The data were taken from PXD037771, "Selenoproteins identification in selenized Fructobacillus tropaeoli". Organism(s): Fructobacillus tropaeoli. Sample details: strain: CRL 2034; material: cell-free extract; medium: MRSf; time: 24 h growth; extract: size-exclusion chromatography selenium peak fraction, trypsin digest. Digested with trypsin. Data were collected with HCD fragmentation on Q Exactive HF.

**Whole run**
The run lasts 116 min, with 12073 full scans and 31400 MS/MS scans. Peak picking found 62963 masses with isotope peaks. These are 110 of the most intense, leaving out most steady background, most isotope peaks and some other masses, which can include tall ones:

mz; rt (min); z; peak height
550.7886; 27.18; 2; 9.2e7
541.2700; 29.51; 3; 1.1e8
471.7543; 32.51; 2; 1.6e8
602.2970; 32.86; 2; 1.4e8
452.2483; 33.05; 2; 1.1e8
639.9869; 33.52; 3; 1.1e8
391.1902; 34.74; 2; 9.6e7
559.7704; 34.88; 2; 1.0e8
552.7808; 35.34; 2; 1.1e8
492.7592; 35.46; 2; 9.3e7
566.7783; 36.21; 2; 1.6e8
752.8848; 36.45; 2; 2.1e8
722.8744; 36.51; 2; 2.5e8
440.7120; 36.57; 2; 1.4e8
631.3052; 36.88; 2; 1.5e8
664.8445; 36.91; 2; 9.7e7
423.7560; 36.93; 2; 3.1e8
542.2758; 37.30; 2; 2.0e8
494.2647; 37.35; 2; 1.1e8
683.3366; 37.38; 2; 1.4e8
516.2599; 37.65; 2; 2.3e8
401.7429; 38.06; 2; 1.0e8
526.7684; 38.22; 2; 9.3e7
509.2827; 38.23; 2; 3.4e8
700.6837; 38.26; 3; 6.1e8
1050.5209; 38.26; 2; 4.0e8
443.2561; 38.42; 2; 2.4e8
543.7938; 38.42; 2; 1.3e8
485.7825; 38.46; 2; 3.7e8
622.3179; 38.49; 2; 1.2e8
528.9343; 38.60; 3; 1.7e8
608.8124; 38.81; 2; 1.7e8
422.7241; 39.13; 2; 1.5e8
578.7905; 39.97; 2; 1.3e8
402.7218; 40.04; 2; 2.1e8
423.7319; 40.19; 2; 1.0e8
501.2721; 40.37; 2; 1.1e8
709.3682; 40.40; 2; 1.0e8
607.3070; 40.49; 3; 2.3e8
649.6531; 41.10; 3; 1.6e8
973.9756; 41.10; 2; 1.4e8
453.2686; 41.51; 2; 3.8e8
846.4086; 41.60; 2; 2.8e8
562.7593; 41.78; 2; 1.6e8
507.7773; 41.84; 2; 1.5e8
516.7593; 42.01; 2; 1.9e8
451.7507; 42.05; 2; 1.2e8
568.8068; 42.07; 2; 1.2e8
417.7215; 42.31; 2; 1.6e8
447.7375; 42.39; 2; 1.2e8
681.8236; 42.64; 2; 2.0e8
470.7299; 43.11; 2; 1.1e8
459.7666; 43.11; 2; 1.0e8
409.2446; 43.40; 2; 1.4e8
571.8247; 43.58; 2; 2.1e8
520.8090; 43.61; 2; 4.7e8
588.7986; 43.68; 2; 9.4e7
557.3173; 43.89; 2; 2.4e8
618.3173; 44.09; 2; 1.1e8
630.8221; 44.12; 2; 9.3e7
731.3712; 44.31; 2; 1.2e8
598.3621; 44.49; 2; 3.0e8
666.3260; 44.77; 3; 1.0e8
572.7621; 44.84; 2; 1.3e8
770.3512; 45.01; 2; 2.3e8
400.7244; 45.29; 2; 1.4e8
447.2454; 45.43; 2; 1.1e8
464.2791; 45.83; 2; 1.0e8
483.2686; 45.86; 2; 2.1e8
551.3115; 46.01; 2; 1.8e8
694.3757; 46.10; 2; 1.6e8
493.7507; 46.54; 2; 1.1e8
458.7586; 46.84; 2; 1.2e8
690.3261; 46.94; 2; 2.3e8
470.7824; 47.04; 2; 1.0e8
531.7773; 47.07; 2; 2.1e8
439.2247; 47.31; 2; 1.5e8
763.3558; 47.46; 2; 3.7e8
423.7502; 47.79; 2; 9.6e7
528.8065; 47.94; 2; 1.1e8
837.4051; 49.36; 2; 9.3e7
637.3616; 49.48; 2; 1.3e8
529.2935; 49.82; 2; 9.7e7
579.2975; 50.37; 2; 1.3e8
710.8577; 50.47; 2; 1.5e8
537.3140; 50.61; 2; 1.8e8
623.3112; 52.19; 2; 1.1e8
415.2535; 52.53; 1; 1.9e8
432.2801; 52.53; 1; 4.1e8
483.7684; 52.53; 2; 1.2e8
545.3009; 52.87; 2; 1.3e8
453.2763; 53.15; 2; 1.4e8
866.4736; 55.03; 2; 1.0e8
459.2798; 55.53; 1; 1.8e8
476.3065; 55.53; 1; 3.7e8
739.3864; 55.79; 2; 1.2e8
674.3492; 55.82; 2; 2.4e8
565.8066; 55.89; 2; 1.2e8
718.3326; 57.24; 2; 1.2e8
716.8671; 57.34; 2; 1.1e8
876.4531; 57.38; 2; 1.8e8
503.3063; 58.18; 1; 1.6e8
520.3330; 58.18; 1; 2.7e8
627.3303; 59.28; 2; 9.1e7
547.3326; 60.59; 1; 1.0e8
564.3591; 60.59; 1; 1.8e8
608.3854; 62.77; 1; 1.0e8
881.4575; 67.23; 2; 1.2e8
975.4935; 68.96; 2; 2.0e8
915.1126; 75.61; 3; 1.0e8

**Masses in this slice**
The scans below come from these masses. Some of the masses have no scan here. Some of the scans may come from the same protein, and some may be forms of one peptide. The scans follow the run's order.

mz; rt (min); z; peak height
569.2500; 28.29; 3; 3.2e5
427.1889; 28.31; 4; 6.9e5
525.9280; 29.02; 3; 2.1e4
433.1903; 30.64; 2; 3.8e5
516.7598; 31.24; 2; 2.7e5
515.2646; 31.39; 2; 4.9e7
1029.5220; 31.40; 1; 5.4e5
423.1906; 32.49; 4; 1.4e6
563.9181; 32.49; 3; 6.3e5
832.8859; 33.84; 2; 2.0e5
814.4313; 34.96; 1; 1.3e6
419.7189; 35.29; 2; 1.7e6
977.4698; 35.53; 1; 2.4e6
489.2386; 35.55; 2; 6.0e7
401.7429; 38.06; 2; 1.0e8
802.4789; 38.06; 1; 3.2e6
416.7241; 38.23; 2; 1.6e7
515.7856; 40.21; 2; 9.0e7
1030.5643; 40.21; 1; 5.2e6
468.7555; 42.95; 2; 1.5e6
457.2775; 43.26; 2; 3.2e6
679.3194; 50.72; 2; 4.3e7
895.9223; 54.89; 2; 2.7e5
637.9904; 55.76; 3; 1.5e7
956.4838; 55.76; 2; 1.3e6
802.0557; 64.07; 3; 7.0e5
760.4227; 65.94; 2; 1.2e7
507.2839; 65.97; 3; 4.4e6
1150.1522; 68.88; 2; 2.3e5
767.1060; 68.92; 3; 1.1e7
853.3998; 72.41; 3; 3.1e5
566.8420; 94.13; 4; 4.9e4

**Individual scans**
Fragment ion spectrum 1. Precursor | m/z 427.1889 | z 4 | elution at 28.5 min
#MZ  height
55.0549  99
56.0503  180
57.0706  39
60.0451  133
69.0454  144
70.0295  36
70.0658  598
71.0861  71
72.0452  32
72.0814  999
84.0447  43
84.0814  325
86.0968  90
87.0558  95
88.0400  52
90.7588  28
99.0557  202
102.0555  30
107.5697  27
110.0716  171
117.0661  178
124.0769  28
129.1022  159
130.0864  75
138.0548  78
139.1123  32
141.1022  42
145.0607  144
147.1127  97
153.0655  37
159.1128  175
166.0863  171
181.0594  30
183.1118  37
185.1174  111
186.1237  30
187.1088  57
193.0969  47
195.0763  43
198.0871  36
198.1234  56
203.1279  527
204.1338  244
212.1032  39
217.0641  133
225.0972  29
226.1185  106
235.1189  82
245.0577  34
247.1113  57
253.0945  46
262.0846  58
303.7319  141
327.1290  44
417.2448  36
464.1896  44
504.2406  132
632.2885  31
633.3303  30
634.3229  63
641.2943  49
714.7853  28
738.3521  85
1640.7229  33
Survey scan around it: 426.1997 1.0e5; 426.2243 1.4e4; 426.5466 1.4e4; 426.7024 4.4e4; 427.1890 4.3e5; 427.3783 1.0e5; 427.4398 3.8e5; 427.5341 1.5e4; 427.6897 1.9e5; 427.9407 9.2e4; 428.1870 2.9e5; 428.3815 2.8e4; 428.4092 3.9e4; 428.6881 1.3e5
Proposed peptides:
  GSVM[Oxidation]NPNDHPHGGGEGK | 90%
Fragment assignments:
mz,ion
60.0451,imm S
70.0658,imm P
72.0814,imm V
84.0447,imm E-H2O
84.0814,imm K-NH3
87.0558,imm N
88.0400,imm D
102.0555,imm E
110.0716,imm H
117.0661,a2
129.1022,y1-H2O
130.0864,y1-NH3
145.0607,b2
147.1127,y1
186.1237,y2-H2O
187.1088,y2-NH3
204.1338,y2
212.1032,internal-NP
225.0972,internal-DH-CO
226.1185,b3-H2O
235.1189,internal-HP
247.1113,internal-VM[Oxidation]
253.0945,internal-DH
262.0846,internal-M[Oxidation]N
327.1290,internal-PND
464.1896,internal-PNDH
504.2406,y6
641.2943,y7
738.3521,y8

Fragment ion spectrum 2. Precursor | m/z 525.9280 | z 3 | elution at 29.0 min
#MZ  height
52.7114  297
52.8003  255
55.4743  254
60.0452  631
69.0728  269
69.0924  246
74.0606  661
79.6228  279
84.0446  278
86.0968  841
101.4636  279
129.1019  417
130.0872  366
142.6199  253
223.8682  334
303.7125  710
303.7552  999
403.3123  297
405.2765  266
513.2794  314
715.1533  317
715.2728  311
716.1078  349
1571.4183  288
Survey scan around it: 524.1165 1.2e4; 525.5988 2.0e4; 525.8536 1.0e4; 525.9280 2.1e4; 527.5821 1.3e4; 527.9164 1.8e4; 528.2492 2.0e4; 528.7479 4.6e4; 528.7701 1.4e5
Proposed peptides: unidentified

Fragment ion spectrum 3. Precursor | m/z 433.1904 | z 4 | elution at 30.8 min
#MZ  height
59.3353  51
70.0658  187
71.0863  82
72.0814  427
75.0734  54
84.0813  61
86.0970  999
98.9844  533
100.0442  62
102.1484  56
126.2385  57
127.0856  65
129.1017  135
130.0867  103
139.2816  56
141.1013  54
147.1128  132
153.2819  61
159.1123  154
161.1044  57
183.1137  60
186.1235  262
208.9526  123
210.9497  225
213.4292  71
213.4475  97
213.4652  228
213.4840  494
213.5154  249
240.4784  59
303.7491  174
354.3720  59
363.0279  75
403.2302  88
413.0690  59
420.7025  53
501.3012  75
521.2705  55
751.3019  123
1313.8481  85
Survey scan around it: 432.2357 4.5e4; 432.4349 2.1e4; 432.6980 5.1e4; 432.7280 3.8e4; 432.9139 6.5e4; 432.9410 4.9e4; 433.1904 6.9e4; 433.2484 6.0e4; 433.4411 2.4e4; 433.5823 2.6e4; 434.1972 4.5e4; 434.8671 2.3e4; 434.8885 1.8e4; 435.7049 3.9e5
Proposed peptides: unidentified

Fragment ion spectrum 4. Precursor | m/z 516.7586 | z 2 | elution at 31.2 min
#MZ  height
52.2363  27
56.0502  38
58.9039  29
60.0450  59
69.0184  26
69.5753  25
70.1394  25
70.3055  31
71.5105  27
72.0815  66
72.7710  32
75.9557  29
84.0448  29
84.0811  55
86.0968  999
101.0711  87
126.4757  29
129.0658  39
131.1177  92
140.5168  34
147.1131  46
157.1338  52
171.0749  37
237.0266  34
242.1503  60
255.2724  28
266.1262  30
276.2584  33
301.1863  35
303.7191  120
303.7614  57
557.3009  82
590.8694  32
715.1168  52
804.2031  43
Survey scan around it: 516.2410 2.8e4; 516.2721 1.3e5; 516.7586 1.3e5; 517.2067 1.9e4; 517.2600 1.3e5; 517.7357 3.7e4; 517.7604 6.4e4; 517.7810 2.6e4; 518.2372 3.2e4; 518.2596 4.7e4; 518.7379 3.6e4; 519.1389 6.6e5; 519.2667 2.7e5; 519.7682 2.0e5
Proposed peptides: unassigned

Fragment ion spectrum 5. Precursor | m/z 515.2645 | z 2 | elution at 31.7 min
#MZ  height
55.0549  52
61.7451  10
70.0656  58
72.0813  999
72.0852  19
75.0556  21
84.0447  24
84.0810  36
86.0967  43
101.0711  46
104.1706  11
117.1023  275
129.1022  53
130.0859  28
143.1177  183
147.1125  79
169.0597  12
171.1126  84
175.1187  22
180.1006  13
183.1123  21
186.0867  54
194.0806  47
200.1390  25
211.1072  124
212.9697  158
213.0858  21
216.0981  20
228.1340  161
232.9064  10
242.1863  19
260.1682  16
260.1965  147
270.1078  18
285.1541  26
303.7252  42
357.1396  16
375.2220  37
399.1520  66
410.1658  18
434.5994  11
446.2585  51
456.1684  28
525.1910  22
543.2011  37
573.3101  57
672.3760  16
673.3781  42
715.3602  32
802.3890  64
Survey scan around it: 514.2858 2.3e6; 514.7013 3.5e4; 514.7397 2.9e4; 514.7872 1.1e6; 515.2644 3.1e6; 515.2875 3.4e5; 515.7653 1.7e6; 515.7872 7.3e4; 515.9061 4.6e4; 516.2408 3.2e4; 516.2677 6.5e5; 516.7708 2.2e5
Proposed peptides:
  VQSGPDADIK | 99%
Fragment assignments:
mz,ion
70.0656,imm P
72.0813,imm V
84.0447,imm Q-NH3
84.0810,imm K-NH3
86.0967,imm L/I
101.0711,imm Q
129.1022,y1-H2O
130.0859,y1-NH3
147.1125,y1
200.1390,a2
211.1072,b2-NH3
213.0858,internal-PD
216.0981,internal-QS
228.1340,b2
242.1863,y2-H2O
260.1965,y2
270.1078,internal-GPD
357.1396,internal-SGPD
375.2220,y3
399.1520,internal-PDAD
446.2585,y4
715.3602,y7
802.3890,y8

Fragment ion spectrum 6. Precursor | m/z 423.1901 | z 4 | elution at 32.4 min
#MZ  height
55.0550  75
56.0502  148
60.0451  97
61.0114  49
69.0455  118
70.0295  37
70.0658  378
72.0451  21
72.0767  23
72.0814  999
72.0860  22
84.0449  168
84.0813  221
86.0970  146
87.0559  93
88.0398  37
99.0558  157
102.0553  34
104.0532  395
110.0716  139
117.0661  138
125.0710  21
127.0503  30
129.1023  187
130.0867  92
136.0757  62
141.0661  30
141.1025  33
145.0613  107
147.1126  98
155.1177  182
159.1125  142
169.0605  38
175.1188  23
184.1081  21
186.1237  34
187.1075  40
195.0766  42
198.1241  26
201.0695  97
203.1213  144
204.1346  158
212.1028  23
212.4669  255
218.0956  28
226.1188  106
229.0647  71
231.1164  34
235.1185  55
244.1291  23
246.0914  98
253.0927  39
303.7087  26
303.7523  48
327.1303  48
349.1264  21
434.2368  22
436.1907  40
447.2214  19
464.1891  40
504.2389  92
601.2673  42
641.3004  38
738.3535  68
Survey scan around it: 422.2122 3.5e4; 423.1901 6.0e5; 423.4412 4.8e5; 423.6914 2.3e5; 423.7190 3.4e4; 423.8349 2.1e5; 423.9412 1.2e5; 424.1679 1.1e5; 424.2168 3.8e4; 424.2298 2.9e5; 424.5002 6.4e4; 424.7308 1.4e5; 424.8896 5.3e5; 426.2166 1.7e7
Against scan 1, the neutral mass is about 16.00 Da lighter. Recurring here: that scan's b2, y1, y2, y6, y7 and y8.
Proposed peptides:
  GSVMNPNDHPHGGGEGK | 99%
Fragment assignments:
mz,ion
60.0451,imm S
70.0658,imm P
72.0814,imm V
84.0449,imm E-H2O
84.0813,imm K-NH3
87.0559,imm N
88.0398,imm D
102.0553,imm E
104.0532,imm M
110.0716,imm H
117.0661,a2
127.0503,b2-H2O
129.1023,y1-H2O
130.0867,y1-NH3
145.0613,b2
147.1126,y1
184.1081,internal-NP-CO
186.1237,y2-H2O
187.1075,y2-NH3
203.1213,internal-VM-CO
204.1346,y2
212.1028,internal-NP
218.0956,internal-MN-CO
226.1188,b3-H2O
231.1164,internal-VM
235.1185,internal-HP
244.1291,b3
246.0914,internal-MN
253.0927,internal-DH
327.1303,internal-PND
447.2214,y5
464.1891,internal-PNDH
504.2389,y6
601.2673,y12(2+)
641.3004,y7
738.3535,y8

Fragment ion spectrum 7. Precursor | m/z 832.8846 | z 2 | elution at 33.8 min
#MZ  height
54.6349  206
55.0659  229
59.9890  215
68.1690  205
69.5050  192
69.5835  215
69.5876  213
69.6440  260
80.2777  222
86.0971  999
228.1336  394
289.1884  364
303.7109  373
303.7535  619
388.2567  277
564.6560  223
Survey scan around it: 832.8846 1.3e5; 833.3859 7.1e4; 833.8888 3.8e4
Proposed peptides:
  INSESN[Deamidated]GTADTADVAAK | 60%
Fragment assignments:
mz,ion
86.0971,imm L/I
228.1336,b2
289.1884,y3
388.2567,y4

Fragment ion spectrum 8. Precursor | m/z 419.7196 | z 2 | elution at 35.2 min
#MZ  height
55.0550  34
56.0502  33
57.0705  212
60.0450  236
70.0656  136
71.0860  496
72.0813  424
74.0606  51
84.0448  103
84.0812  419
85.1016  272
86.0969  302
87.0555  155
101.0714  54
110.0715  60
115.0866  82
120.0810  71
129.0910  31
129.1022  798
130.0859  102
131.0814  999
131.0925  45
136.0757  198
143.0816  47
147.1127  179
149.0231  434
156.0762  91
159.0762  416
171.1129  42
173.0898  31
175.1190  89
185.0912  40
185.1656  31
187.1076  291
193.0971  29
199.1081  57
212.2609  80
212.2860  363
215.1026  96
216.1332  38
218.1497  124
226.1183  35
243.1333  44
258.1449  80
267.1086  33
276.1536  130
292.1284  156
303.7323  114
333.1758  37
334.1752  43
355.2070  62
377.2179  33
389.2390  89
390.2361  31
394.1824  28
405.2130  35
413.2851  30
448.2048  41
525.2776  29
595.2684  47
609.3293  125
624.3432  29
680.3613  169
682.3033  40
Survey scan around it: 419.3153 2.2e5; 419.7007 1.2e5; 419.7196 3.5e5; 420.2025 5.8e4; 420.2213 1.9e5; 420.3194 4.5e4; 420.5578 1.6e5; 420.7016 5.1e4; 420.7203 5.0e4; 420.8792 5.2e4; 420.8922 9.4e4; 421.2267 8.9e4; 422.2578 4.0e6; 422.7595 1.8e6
Proposed peptides:
  ASSGLFEK | 40%
Fragment assignments:
mz,ion
60.0450,imm S
84.0448,imm E-H2O
84.0812,imm K-NH3
86.0969,imm L/I
120.0810,imm F
129.1022,y1-H2O
130.0859,y1-NH3
131.0814,a2
147.1127,y1
159.0762,b2
258.1449,y2-H2O
276.1536,y2
405.2130,y3-H2O
680.3613,y6

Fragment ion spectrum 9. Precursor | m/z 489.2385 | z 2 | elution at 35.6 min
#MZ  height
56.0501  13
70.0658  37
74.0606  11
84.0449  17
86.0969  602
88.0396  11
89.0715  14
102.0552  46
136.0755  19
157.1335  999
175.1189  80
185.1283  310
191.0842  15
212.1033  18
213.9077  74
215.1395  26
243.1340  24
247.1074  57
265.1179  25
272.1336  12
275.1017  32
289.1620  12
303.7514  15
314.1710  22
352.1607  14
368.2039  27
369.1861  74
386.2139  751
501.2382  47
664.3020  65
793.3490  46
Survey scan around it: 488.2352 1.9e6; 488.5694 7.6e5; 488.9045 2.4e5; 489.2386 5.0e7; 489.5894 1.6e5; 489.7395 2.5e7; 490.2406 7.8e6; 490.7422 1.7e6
Proposed peptides:
  AIEYDPNR | 99%
Fragment assignments:
mz,ion
70.0658,imm P
84.0449,imm E-H2O
86.0969,imm L/I
88.0396,imm D
102.0552,imm E
136.0755,imm Y
157.1335,a2
175.1189,y1
185.1283,b2
212.1033,internal-PN
215.1395,internal-IE-CO
243.1340,internal-IE
272.1336,y2-NH3
289.1620,y2
314.1710,b3
368.2039,y3-H2O
369.1861,y3-NH3
386.2139,y3
501.2382,y4
664.3020,y5
793.3490,y6

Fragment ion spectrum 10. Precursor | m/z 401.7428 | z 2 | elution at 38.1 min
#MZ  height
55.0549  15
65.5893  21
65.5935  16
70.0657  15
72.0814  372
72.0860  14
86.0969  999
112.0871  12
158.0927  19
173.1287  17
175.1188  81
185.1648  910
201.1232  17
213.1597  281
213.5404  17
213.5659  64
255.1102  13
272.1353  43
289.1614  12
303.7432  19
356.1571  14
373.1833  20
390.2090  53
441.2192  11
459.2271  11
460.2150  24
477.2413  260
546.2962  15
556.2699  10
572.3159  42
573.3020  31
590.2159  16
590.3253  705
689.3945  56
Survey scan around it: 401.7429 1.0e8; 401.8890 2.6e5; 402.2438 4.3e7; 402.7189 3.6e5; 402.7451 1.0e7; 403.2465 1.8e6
Proposed peptides:
  LVLSTNR | 99%
Fragment assignments:
mz,ion
72.0814,imm V
86.0969,imm L/I
112.0871,imm R-NH3
158.0927,y1-NH3
173.1287,internal-LS-CO
175.1188,y1
185.1648,a2
201.1232,internal-LS
213.1597,b2
272.1353,y2-NH3
289.1614,y2
373.1833,y3-NH3
390.2090,y3
459.2271,y4-H2O
460.2150,y4-NH3
477.2413,y4
572.3159,y5-H2O
573.3020,y5-NH3
590.3253,y5
689.3945,y6

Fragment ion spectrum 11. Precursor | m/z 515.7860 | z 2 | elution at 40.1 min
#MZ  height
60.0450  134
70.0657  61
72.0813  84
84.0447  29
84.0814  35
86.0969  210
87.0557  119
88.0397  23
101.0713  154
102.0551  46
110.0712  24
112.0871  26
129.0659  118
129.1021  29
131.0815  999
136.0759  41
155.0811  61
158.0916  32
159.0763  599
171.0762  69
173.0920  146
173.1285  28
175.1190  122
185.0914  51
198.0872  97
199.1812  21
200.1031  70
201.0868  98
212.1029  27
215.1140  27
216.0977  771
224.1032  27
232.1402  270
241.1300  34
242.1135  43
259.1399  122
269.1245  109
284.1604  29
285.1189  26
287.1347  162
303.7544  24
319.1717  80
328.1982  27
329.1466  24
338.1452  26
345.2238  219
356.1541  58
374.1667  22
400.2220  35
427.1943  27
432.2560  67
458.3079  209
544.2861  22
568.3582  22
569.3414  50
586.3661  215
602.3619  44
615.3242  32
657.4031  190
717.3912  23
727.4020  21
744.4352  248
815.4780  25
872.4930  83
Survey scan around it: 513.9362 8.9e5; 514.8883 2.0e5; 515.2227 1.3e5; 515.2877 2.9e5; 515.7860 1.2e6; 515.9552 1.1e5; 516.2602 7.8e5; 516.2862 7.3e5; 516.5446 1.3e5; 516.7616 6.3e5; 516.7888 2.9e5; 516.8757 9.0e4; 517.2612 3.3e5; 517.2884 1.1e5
Proposed peptides:
  SAGASAQILGR | 99%
Fragment assignments:
mz,ion
60.0450,a1
84.0447,imm Q-NH3
86.0969,imm L/I
101.0713,imm Q
112.0871,imm R-NH3
129.0659,internal-AG
131.0815,a2
158.0916,y1-NH3
159.0763,b2
175.1190,y1
198.0872,b3-H2O
200.1031,internal-AQ
215.1140,y2-NH3
216.0977,b3
232.1402,y2
259.1399,a4
269.1245,b4-H2O
287.1347,b4
328.1982,y3-NH3
345.2238,y3
356.1541,b5-H2O
374.1667,b5
400.2220,internal-SAQI
427.1943,b6-H2O
458.3079,y4
569.3414,y5-NH3
586.3661,y5
657.4031,y6
727.4020,y7-NH3
744.4352,y7
815.4780,y8
872.4930,y9

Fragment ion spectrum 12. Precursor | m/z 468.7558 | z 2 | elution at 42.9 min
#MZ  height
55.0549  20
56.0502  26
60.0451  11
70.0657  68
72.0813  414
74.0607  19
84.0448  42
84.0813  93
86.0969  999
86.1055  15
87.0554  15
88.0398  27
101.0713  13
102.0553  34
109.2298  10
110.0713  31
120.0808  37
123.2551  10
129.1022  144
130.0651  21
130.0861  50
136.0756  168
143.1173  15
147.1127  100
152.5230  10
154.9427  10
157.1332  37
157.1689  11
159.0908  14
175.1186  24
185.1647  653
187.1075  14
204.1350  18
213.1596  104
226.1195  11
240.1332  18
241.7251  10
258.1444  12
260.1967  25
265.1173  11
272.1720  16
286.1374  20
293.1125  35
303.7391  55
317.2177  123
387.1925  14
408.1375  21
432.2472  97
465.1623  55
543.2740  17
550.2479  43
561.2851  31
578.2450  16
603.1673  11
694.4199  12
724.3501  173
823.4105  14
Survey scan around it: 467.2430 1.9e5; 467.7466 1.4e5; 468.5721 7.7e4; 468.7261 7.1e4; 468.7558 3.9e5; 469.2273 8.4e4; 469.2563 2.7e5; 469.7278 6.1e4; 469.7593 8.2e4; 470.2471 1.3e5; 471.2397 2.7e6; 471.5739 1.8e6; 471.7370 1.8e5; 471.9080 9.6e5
Proposed peptides:
  LVYEDGIK | 99%
Fragment assignments:
mz,ion
72.0813,imm V
84.0448,imm E-H2O
84.0813,imm K-NH3
86.0969,imm L/I
88.0398,imm D
102.0553,imm E
129.1022,y1-H2O
130.0861,y1-NH3
136.0756,imm Y
147.1127,y1
185.1647,a2
213.1596,b2
260.1967,y2
265.1173,internal-YE-CO
286.1374,internal-DGI
293.1125,internal-YE
317.2177,y3
408.1375,internal-YED
432.2472,y4
465.1623,internal-YEDG
543.2740,y5-H2O
561.2851,y5
724.3501,y6

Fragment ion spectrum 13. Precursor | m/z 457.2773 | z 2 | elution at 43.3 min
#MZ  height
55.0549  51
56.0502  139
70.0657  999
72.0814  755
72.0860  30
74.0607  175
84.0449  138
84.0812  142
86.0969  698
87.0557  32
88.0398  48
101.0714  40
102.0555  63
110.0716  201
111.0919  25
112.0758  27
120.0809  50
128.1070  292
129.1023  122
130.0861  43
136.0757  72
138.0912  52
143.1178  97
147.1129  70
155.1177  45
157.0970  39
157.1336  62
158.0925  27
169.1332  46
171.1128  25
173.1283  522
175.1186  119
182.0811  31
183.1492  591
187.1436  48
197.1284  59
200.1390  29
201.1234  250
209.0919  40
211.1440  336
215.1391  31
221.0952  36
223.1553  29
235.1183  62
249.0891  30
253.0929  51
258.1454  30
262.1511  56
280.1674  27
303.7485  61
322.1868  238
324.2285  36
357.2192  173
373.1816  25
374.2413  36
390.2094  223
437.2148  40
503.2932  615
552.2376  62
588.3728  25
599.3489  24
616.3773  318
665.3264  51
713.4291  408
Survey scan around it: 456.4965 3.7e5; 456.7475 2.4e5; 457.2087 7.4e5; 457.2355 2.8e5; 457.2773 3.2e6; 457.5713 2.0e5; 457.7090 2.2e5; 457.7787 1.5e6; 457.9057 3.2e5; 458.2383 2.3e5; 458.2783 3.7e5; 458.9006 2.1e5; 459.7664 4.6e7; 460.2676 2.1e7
Proposed peptides:
  VTPLLQSR | 99%
Fragment assignments:
mz,ion
70.0657,imm P
72.0814,imm V
74.0607,imm T
84.0449,imm Q-NH3
86.0969,imm L/I
101.0714,imm Q
158.0925,y1-NH3
173.1283,a2
175.1186,y1
183.1492,internal-PL-CO
201.1234,b2
211.1440,internal-PL
262.1511,y2
280.1674,b3-H2O
324.2285,internal-PLL
357.2192,y6(2+)
373.1816,y3-NH3
390.2094,y3
503.2932,y4
599.3489,y5-NH3
616.3773,y5
713.4291,y6

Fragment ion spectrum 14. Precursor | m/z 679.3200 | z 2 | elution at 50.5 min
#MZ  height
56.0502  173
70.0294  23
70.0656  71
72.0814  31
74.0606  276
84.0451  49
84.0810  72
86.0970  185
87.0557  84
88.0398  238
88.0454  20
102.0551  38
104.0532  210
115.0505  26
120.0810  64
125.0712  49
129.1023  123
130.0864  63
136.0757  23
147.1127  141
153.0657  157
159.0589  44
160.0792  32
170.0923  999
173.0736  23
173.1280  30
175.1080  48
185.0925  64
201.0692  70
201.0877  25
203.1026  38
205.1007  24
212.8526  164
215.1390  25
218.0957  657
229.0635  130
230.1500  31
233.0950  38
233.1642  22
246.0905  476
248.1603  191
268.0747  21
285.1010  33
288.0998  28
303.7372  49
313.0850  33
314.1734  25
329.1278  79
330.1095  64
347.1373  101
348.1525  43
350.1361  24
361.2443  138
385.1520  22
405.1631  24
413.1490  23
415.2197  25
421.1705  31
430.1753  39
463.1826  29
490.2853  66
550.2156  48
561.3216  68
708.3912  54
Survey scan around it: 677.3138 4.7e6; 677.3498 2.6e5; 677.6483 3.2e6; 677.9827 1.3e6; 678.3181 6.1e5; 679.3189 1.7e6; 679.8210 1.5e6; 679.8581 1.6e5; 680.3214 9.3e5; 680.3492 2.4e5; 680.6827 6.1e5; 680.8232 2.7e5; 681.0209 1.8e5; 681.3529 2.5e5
Proposed peptides:
  NMTTSDFAEITK | 99%
Fragment assignments:
mz,ion
74.0606,imm T
84.0451,imm E-H2O
84.0810,imm K-NH3
86.0970,imm L/I
87.0557,a1
88.0398,imm D
102.0551,imm E
104.0532,imm M
120.0810,imm F
129.1023,y1-H2O
130.0864,y1-NH3
147.1127,y1
175.1080,internal-TT-CO
185.0925,internal-TT-H2O
201.0877,internal-AE
203.1026,internal-TT
205.1007,internal-MT-CO
215.1390,internal-IT
218.0957,a2
229.0635,b2-NH3
230.1500,y2-H2O
233.0950,internal-MT
246.0905,b2
248.1603,y2
314.1734,internal-AEI
329.1278,b3-H2O
330.1095,b3-NH3
347.1373,b3
348.1525,internal-FAE
350.1361,internal-SDF
361.2443,y3
405.1631,internal-TTSD
415.2197,internal-AEIT
421.1705,internal-SDFA
430.1753,b4-H2O
463.1826,internal-DFAE
490.2853,y4
561.3216,y5
708.3912,y6

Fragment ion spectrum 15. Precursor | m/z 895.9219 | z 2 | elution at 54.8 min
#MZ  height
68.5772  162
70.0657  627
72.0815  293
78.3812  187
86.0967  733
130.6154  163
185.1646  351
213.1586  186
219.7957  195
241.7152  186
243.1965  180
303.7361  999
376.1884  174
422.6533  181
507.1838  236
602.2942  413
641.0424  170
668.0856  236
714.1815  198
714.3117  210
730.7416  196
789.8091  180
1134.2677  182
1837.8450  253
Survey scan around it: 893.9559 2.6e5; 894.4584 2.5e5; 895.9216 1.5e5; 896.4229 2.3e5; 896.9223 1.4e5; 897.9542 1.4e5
Proposed peptides:
  VIPDFM[Oxidation]IQGGDPEGSGR | 60%
Fragment assignments:
mz,ion
70.0657,imm P
72.0815,imm V
86.0967,imm L/I
185.1646,a2
213.1586,b2
376.1884,y4
602.2942,y6

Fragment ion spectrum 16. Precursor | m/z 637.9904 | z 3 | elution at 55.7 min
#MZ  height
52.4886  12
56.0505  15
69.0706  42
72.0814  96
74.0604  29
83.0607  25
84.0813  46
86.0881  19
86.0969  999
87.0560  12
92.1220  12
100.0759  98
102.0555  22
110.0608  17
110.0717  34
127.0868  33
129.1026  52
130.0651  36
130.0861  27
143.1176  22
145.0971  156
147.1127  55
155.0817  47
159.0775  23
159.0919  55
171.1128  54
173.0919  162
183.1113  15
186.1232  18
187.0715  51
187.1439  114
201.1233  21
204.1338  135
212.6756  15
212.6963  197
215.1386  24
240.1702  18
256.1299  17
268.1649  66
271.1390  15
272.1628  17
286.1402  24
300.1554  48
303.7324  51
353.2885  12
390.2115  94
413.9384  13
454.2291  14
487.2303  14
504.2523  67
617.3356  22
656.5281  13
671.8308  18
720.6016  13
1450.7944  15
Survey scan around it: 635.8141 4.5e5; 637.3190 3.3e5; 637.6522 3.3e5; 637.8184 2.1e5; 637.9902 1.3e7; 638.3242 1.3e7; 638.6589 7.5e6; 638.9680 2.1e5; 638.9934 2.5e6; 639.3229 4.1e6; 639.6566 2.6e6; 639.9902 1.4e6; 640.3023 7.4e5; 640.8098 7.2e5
Proposed peptides:
  ATIGEVGNSEHSLINWGK | 90%
Fragment assignments:
mz,ion
72.0814,imm V
74.0604,y1(2+)
84.0813,imm K-NH3
86.0969,imm L/I
87.0560,imm N
102.0555,imm E
110.0717,imm H
129.1026,y1-H2O
130.0861,y1-NH3
143.1176,internal-IG-CO
145.0971,a2
147.1127,y1
155.0817,b2-H2O
159.0775,internal-GE-CO
159.0919,imm W
171.1128,internal-IG
173.0919,b2
183.1113,internal-SL-H2O
186.1232,y2-H2O
187.0715,internal-GE
187.1439,internal-TI-CO
201.1233,internal-SL
204.1338,y2
215.1386,internal-TI
268.1649,b3-H2O
271.1390,internal-VGN
286.1402,internal-GEV
300.1554,internal-IGE
390.2115,y3
454.2291,b5-H2O
487.2303,y4-NH3
504.2523,y4
617.3356,y5

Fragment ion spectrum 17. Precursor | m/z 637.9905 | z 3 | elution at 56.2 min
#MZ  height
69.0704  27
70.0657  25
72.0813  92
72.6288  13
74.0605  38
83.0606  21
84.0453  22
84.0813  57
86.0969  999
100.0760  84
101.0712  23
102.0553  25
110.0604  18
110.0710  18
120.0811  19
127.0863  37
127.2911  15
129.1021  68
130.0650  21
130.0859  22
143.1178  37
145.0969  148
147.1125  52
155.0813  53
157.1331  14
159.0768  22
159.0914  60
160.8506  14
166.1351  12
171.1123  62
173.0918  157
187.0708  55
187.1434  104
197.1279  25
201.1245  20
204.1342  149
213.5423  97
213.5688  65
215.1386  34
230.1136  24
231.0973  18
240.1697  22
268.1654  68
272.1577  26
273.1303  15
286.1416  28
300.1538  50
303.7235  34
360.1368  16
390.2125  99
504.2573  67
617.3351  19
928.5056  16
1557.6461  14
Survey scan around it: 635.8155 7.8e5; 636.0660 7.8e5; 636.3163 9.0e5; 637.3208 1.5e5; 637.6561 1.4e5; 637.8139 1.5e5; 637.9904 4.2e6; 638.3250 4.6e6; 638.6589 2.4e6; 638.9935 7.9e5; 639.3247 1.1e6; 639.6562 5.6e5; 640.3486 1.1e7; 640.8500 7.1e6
The same precursor as scan 16 and at about the same time. Recurring here: scan 16's b2, y1, y1(2+), y2, y3, y4 and y5.
Proposed peptides:
  ATIGEVGNSEHSLINWGK | 90%
Fragment assignments:
mz,ion
72.0813,imm V
74.0605,y1(2+)
84.0453,imm E-H2O
84.0813,imm K-NH3
86.0969,imm L/I
102.0553,imm E
110.0710,imm H
129.1021,y1-H2O
130.0859,y1-NH3
143.1178,internal-IG-CO
145.0969,a2
147.1125,y1
155.0813,b2-H2O
159.0768,internal-GE-CO
159.0914,imm W
171.1123,internal-IG
173.0918,b2
187.0708,internal-GE
187.1434,internal-TI-CO
197.1279,internal-TI-H2O
201.1245,internal-SL
204.1342,y2
215.1386,internal-TI
268.1654,b3-H2O
272.1577,internal-TIG
286.1416,internal-GEV
300.1538,internal-IGE
390.2125,y3
504.2573,y4
617.3351,y5

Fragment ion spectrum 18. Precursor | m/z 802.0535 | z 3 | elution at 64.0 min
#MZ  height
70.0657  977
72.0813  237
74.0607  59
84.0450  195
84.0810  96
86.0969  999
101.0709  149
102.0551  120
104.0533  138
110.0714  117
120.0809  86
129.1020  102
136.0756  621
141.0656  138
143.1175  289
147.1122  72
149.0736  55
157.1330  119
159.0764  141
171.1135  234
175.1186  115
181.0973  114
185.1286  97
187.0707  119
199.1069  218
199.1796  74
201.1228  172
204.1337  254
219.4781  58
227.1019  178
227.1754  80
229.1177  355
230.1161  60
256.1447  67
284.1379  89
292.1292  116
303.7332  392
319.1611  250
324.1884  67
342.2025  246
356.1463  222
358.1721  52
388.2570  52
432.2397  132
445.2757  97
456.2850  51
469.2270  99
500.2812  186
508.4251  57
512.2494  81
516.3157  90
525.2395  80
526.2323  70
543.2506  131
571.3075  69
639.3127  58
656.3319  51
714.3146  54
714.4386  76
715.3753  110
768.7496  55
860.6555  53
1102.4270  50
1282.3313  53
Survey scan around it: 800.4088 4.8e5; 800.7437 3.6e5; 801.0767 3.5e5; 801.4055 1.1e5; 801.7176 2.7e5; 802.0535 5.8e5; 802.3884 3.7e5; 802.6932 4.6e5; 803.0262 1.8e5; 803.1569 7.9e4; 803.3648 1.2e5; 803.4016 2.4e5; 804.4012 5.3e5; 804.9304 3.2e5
Proposed peptides:
  GLPEEIQTAYQENGGTPWLDGK as its M+1 isotope | 50%
  GLPEEIQTAYQEN[Deamidated]GGTPWLDGK | 5%
Fragment assignments (top candidate):
mz,ion
70.0657,imm P
74.0607,y1(2+)
84.0450,imm E-H2O
84.0810,imm K-NH3
86.0969,imm L/I
101.0709,imm Q
102.0551,imm E
129.1020,y1-H2O
136.0756,imm Y
143.1175,a2
147.1122,y1
171.1135,b2
204.1337,y2
319.1611,y3
356.1463,internal-PEE
432.2397,y4
469.2270,internal-LPEE
512.2494,internal-PWLD
715.3753,y6

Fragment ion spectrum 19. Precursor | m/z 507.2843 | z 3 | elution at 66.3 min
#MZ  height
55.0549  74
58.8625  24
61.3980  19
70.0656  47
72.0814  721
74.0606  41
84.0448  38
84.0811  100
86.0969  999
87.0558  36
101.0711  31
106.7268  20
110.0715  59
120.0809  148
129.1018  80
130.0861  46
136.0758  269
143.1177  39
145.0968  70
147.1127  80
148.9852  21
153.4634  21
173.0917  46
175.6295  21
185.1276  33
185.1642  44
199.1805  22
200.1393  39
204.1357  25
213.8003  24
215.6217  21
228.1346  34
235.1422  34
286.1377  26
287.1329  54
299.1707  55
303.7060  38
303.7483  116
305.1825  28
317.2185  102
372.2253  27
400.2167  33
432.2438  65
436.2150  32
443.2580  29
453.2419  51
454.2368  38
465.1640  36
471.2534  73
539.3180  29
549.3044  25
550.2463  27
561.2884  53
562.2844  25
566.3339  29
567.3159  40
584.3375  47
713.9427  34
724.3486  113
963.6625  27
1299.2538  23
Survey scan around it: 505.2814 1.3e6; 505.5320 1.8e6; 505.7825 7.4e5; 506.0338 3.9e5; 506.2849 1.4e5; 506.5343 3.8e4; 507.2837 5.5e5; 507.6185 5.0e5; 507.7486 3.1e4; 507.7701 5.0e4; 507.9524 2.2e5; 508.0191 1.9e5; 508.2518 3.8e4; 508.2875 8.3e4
Relative to scan 12, the neutral mass is about 583.33 Da heavier. Recurring here: scan 12's y1, y3, y4, y5 and y6.
Proposed peptides:
  TANIALLVYEDGIK | 99%
Fragment assignments:
mz,ion
72.0814,imm V
74.0606,y1(2+)
84.0448,imm E-H2O
84.0811,imm K-NH3
86.0969,imm L/I
87.0558,imm N
129.1018,y1-H2O
130.0861,y1-NH3
136.0758,imm Y
145.0968,a2
147.1127,y1
173.0917,b2
185.1276,internal-IA
200.1393,internal-NI-CO
228.1346,internal-NI
286.1377,internal-DGI
287.1329,b3
299.1707,internal-ANI
317.2185,y3
372.2253,a4
400.2167,b4
432.2438,y4
443.2580,a5
453.2419,b5-H2O
471.2534,b5
561.2884,y5
566.3339,b6-H2O
567.3159,b6-NH3
584.3375,b6
724.3486,y6

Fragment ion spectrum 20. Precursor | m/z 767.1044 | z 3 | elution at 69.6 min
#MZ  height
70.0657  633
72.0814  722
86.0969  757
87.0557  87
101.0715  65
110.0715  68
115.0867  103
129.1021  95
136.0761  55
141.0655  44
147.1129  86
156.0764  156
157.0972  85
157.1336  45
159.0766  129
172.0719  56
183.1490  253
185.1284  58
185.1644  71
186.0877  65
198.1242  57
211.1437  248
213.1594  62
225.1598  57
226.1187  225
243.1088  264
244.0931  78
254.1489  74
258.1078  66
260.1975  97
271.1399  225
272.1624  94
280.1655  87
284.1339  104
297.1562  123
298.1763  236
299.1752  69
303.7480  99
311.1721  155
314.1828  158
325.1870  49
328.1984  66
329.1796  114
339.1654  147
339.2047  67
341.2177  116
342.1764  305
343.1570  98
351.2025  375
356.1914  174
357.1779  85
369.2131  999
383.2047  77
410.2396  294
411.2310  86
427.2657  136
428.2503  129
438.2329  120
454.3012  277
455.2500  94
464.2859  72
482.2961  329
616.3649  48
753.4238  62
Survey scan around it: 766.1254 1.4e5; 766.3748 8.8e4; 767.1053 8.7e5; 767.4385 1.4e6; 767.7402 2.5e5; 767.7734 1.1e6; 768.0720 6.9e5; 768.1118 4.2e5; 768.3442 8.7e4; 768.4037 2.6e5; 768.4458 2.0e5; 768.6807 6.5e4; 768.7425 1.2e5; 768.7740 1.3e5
Proposed peptides:
  VGNALPLSAIPEGTLIHNIELK | 90%
Fragment assignments:
mz,ion
70.0657,imm P
72.0814,imm V
86.0969,imm L/I
87.0557,imm N
110.0715,imm H
129.1021,a2
147.1129,y1
157.0972,b2
243.1088,internal-GNA
254.1489,internal-LSA-H2O
260.1975,y2
271.1399,b3
272.1624,internal-LSA
280.1655,internal-PLS-H2O
298.1763,internal-PLS
314.1828,a4
339.1654,internal-NIE-H2O
342.1764,b4
356.1914,internal-GNAL
357.1779,internal-NIE
369.2131,internal-PLSA
438.2329,b5-NH3
482.2961,internal-PLSAI
616.3649,y5
753.4238,y6

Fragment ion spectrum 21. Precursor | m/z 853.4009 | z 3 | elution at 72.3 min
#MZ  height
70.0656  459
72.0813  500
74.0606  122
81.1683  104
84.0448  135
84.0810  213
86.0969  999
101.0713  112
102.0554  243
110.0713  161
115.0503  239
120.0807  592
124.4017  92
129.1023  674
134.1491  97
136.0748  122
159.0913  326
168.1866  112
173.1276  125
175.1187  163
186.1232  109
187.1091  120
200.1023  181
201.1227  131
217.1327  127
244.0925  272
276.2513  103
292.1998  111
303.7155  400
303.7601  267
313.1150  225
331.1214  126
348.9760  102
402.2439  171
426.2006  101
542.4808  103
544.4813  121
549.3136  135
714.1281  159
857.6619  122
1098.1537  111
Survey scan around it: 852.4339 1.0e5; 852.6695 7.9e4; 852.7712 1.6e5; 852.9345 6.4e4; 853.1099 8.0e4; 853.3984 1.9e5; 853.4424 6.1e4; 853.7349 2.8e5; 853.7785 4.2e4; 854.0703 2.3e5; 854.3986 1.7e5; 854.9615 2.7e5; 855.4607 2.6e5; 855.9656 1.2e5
Proposed peptides:
  GGESIWGKPFEDEFSDDLFNLR | 90%
Fragment assignments:
mz,ion
70.0656,imm P
84.0448,imm E-H2O
84.0810,imm K-NH3
86.0969,imm L/I
102.0554,imm E
115.0503,b2
120.0807,imm F
159.0913,imm W
173.1276,internal-SI-CO
175.1187,y1
186.1232,internal-GK
201.1227,internal-SI
244.0925,b3
313.1150,b4-H2O
331.1214,b4
402.2439,y3
426.2006,b5-H2O
549.3136,y4

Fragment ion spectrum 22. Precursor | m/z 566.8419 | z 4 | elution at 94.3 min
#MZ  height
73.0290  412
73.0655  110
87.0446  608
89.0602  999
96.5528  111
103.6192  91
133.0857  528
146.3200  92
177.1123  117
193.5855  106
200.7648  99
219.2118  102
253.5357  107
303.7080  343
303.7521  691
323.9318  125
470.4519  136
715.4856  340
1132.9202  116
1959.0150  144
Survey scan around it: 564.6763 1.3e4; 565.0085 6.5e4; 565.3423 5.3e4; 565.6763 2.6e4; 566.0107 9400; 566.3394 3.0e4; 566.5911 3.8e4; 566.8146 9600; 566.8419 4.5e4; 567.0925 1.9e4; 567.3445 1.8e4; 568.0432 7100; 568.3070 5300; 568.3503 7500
Proposed peptides: no peptide assigned

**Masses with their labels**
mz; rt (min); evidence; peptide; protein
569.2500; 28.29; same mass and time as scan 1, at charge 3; GSVM[Oxidation]NPNDHPHGGGEGK; rplB
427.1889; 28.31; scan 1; GSVM[Oxidation]NPNDHPHGGGEGK; rplB
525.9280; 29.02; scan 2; no label; -
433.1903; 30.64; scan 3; no label; -
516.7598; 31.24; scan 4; no label; -
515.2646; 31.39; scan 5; VQSGPDADIK; rplB
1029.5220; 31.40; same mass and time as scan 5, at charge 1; VQSGPDADIK; rplB
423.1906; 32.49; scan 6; GSVMNPNDHPHGGGEGK; rplB
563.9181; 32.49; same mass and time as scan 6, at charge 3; GSVMNPNDHPHGGGEGK; rplB
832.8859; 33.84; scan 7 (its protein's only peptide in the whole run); INSESN[Deamidated]GTADTADVAAK (uncertain); Gram-positive cocci surface proteins LPxTG domain-containing protein (A0ABM9MSC5), if the peptide is right (rests on one peptide)
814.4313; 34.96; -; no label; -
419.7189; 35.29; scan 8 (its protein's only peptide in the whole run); ASSGLFEK (only a guess); Phage-related protein (A0ABN9YMZ2), if the peptide is right (rests on one peptide)
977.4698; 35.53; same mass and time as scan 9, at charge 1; AIEYDPNR; rplB
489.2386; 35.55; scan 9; AIEYDPNR; rplB
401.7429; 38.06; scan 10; LVLSTNR; rplB
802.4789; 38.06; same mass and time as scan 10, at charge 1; LVLSTNR; rplB
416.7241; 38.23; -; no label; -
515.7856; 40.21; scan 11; SAGASAQILGR; rplB
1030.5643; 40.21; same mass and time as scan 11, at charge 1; SAGASAQILGR; rplB
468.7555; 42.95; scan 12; LVYEDGIK; rplB
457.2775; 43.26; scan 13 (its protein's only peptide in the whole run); VTPLLQSR; DUF218 family (ElyC) (A0ABM9MU58) (rests on one peptide)
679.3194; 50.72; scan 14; NMTTSDFAEITK; rplB
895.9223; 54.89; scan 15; VIPDFM[Oxidation]IQGGDPEGSGR (uncertain); Peptidyl-prolyl cis-trans isomerase (A0A3F3HA30), if the peptide is right
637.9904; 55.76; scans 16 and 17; ATIGEVGNSEHSLINWGK; rplB
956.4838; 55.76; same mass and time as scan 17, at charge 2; ATIGEVGNSEHSLINWGK; rplB
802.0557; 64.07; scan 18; GLPEEIQTAYQENGGTPWLDGK as its M+1 isotope (only a guess); Peptidyl-prolyl cis-trans isomerase (A0A3F3HA30), if the peptide is right
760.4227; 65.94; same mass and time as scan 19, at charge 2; TANIALLVYEDGIK; rplB
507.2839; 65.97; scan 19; TANIALLVYEDGIK; rplB
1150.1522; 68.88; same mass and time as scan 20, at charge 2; VGNALPLSAIPEGTLIHNIELK; rplB
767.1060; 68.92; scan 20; VGNALPLSAIPEGTLIHNIELK; rplB
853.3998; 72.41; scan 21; GGESIWGKPFEDEFSDDLFNLR; Peptidyl-prolyl cis-trans isomerase (A0A3F3HA30)
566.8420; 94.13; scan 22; no label; -

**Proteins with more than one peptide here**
- Scans 1, 5, 6, 9, 10, 11, 12, 14, 16, 17, 19 and 20: 10 peptides of Large ribosomal subunit protein uL2 (rplB, A0A3F3HFL8). These scans cover residues 15-26, 80-101, 116-147, 157-167, 183-207 and 222-238 of its 277 residues.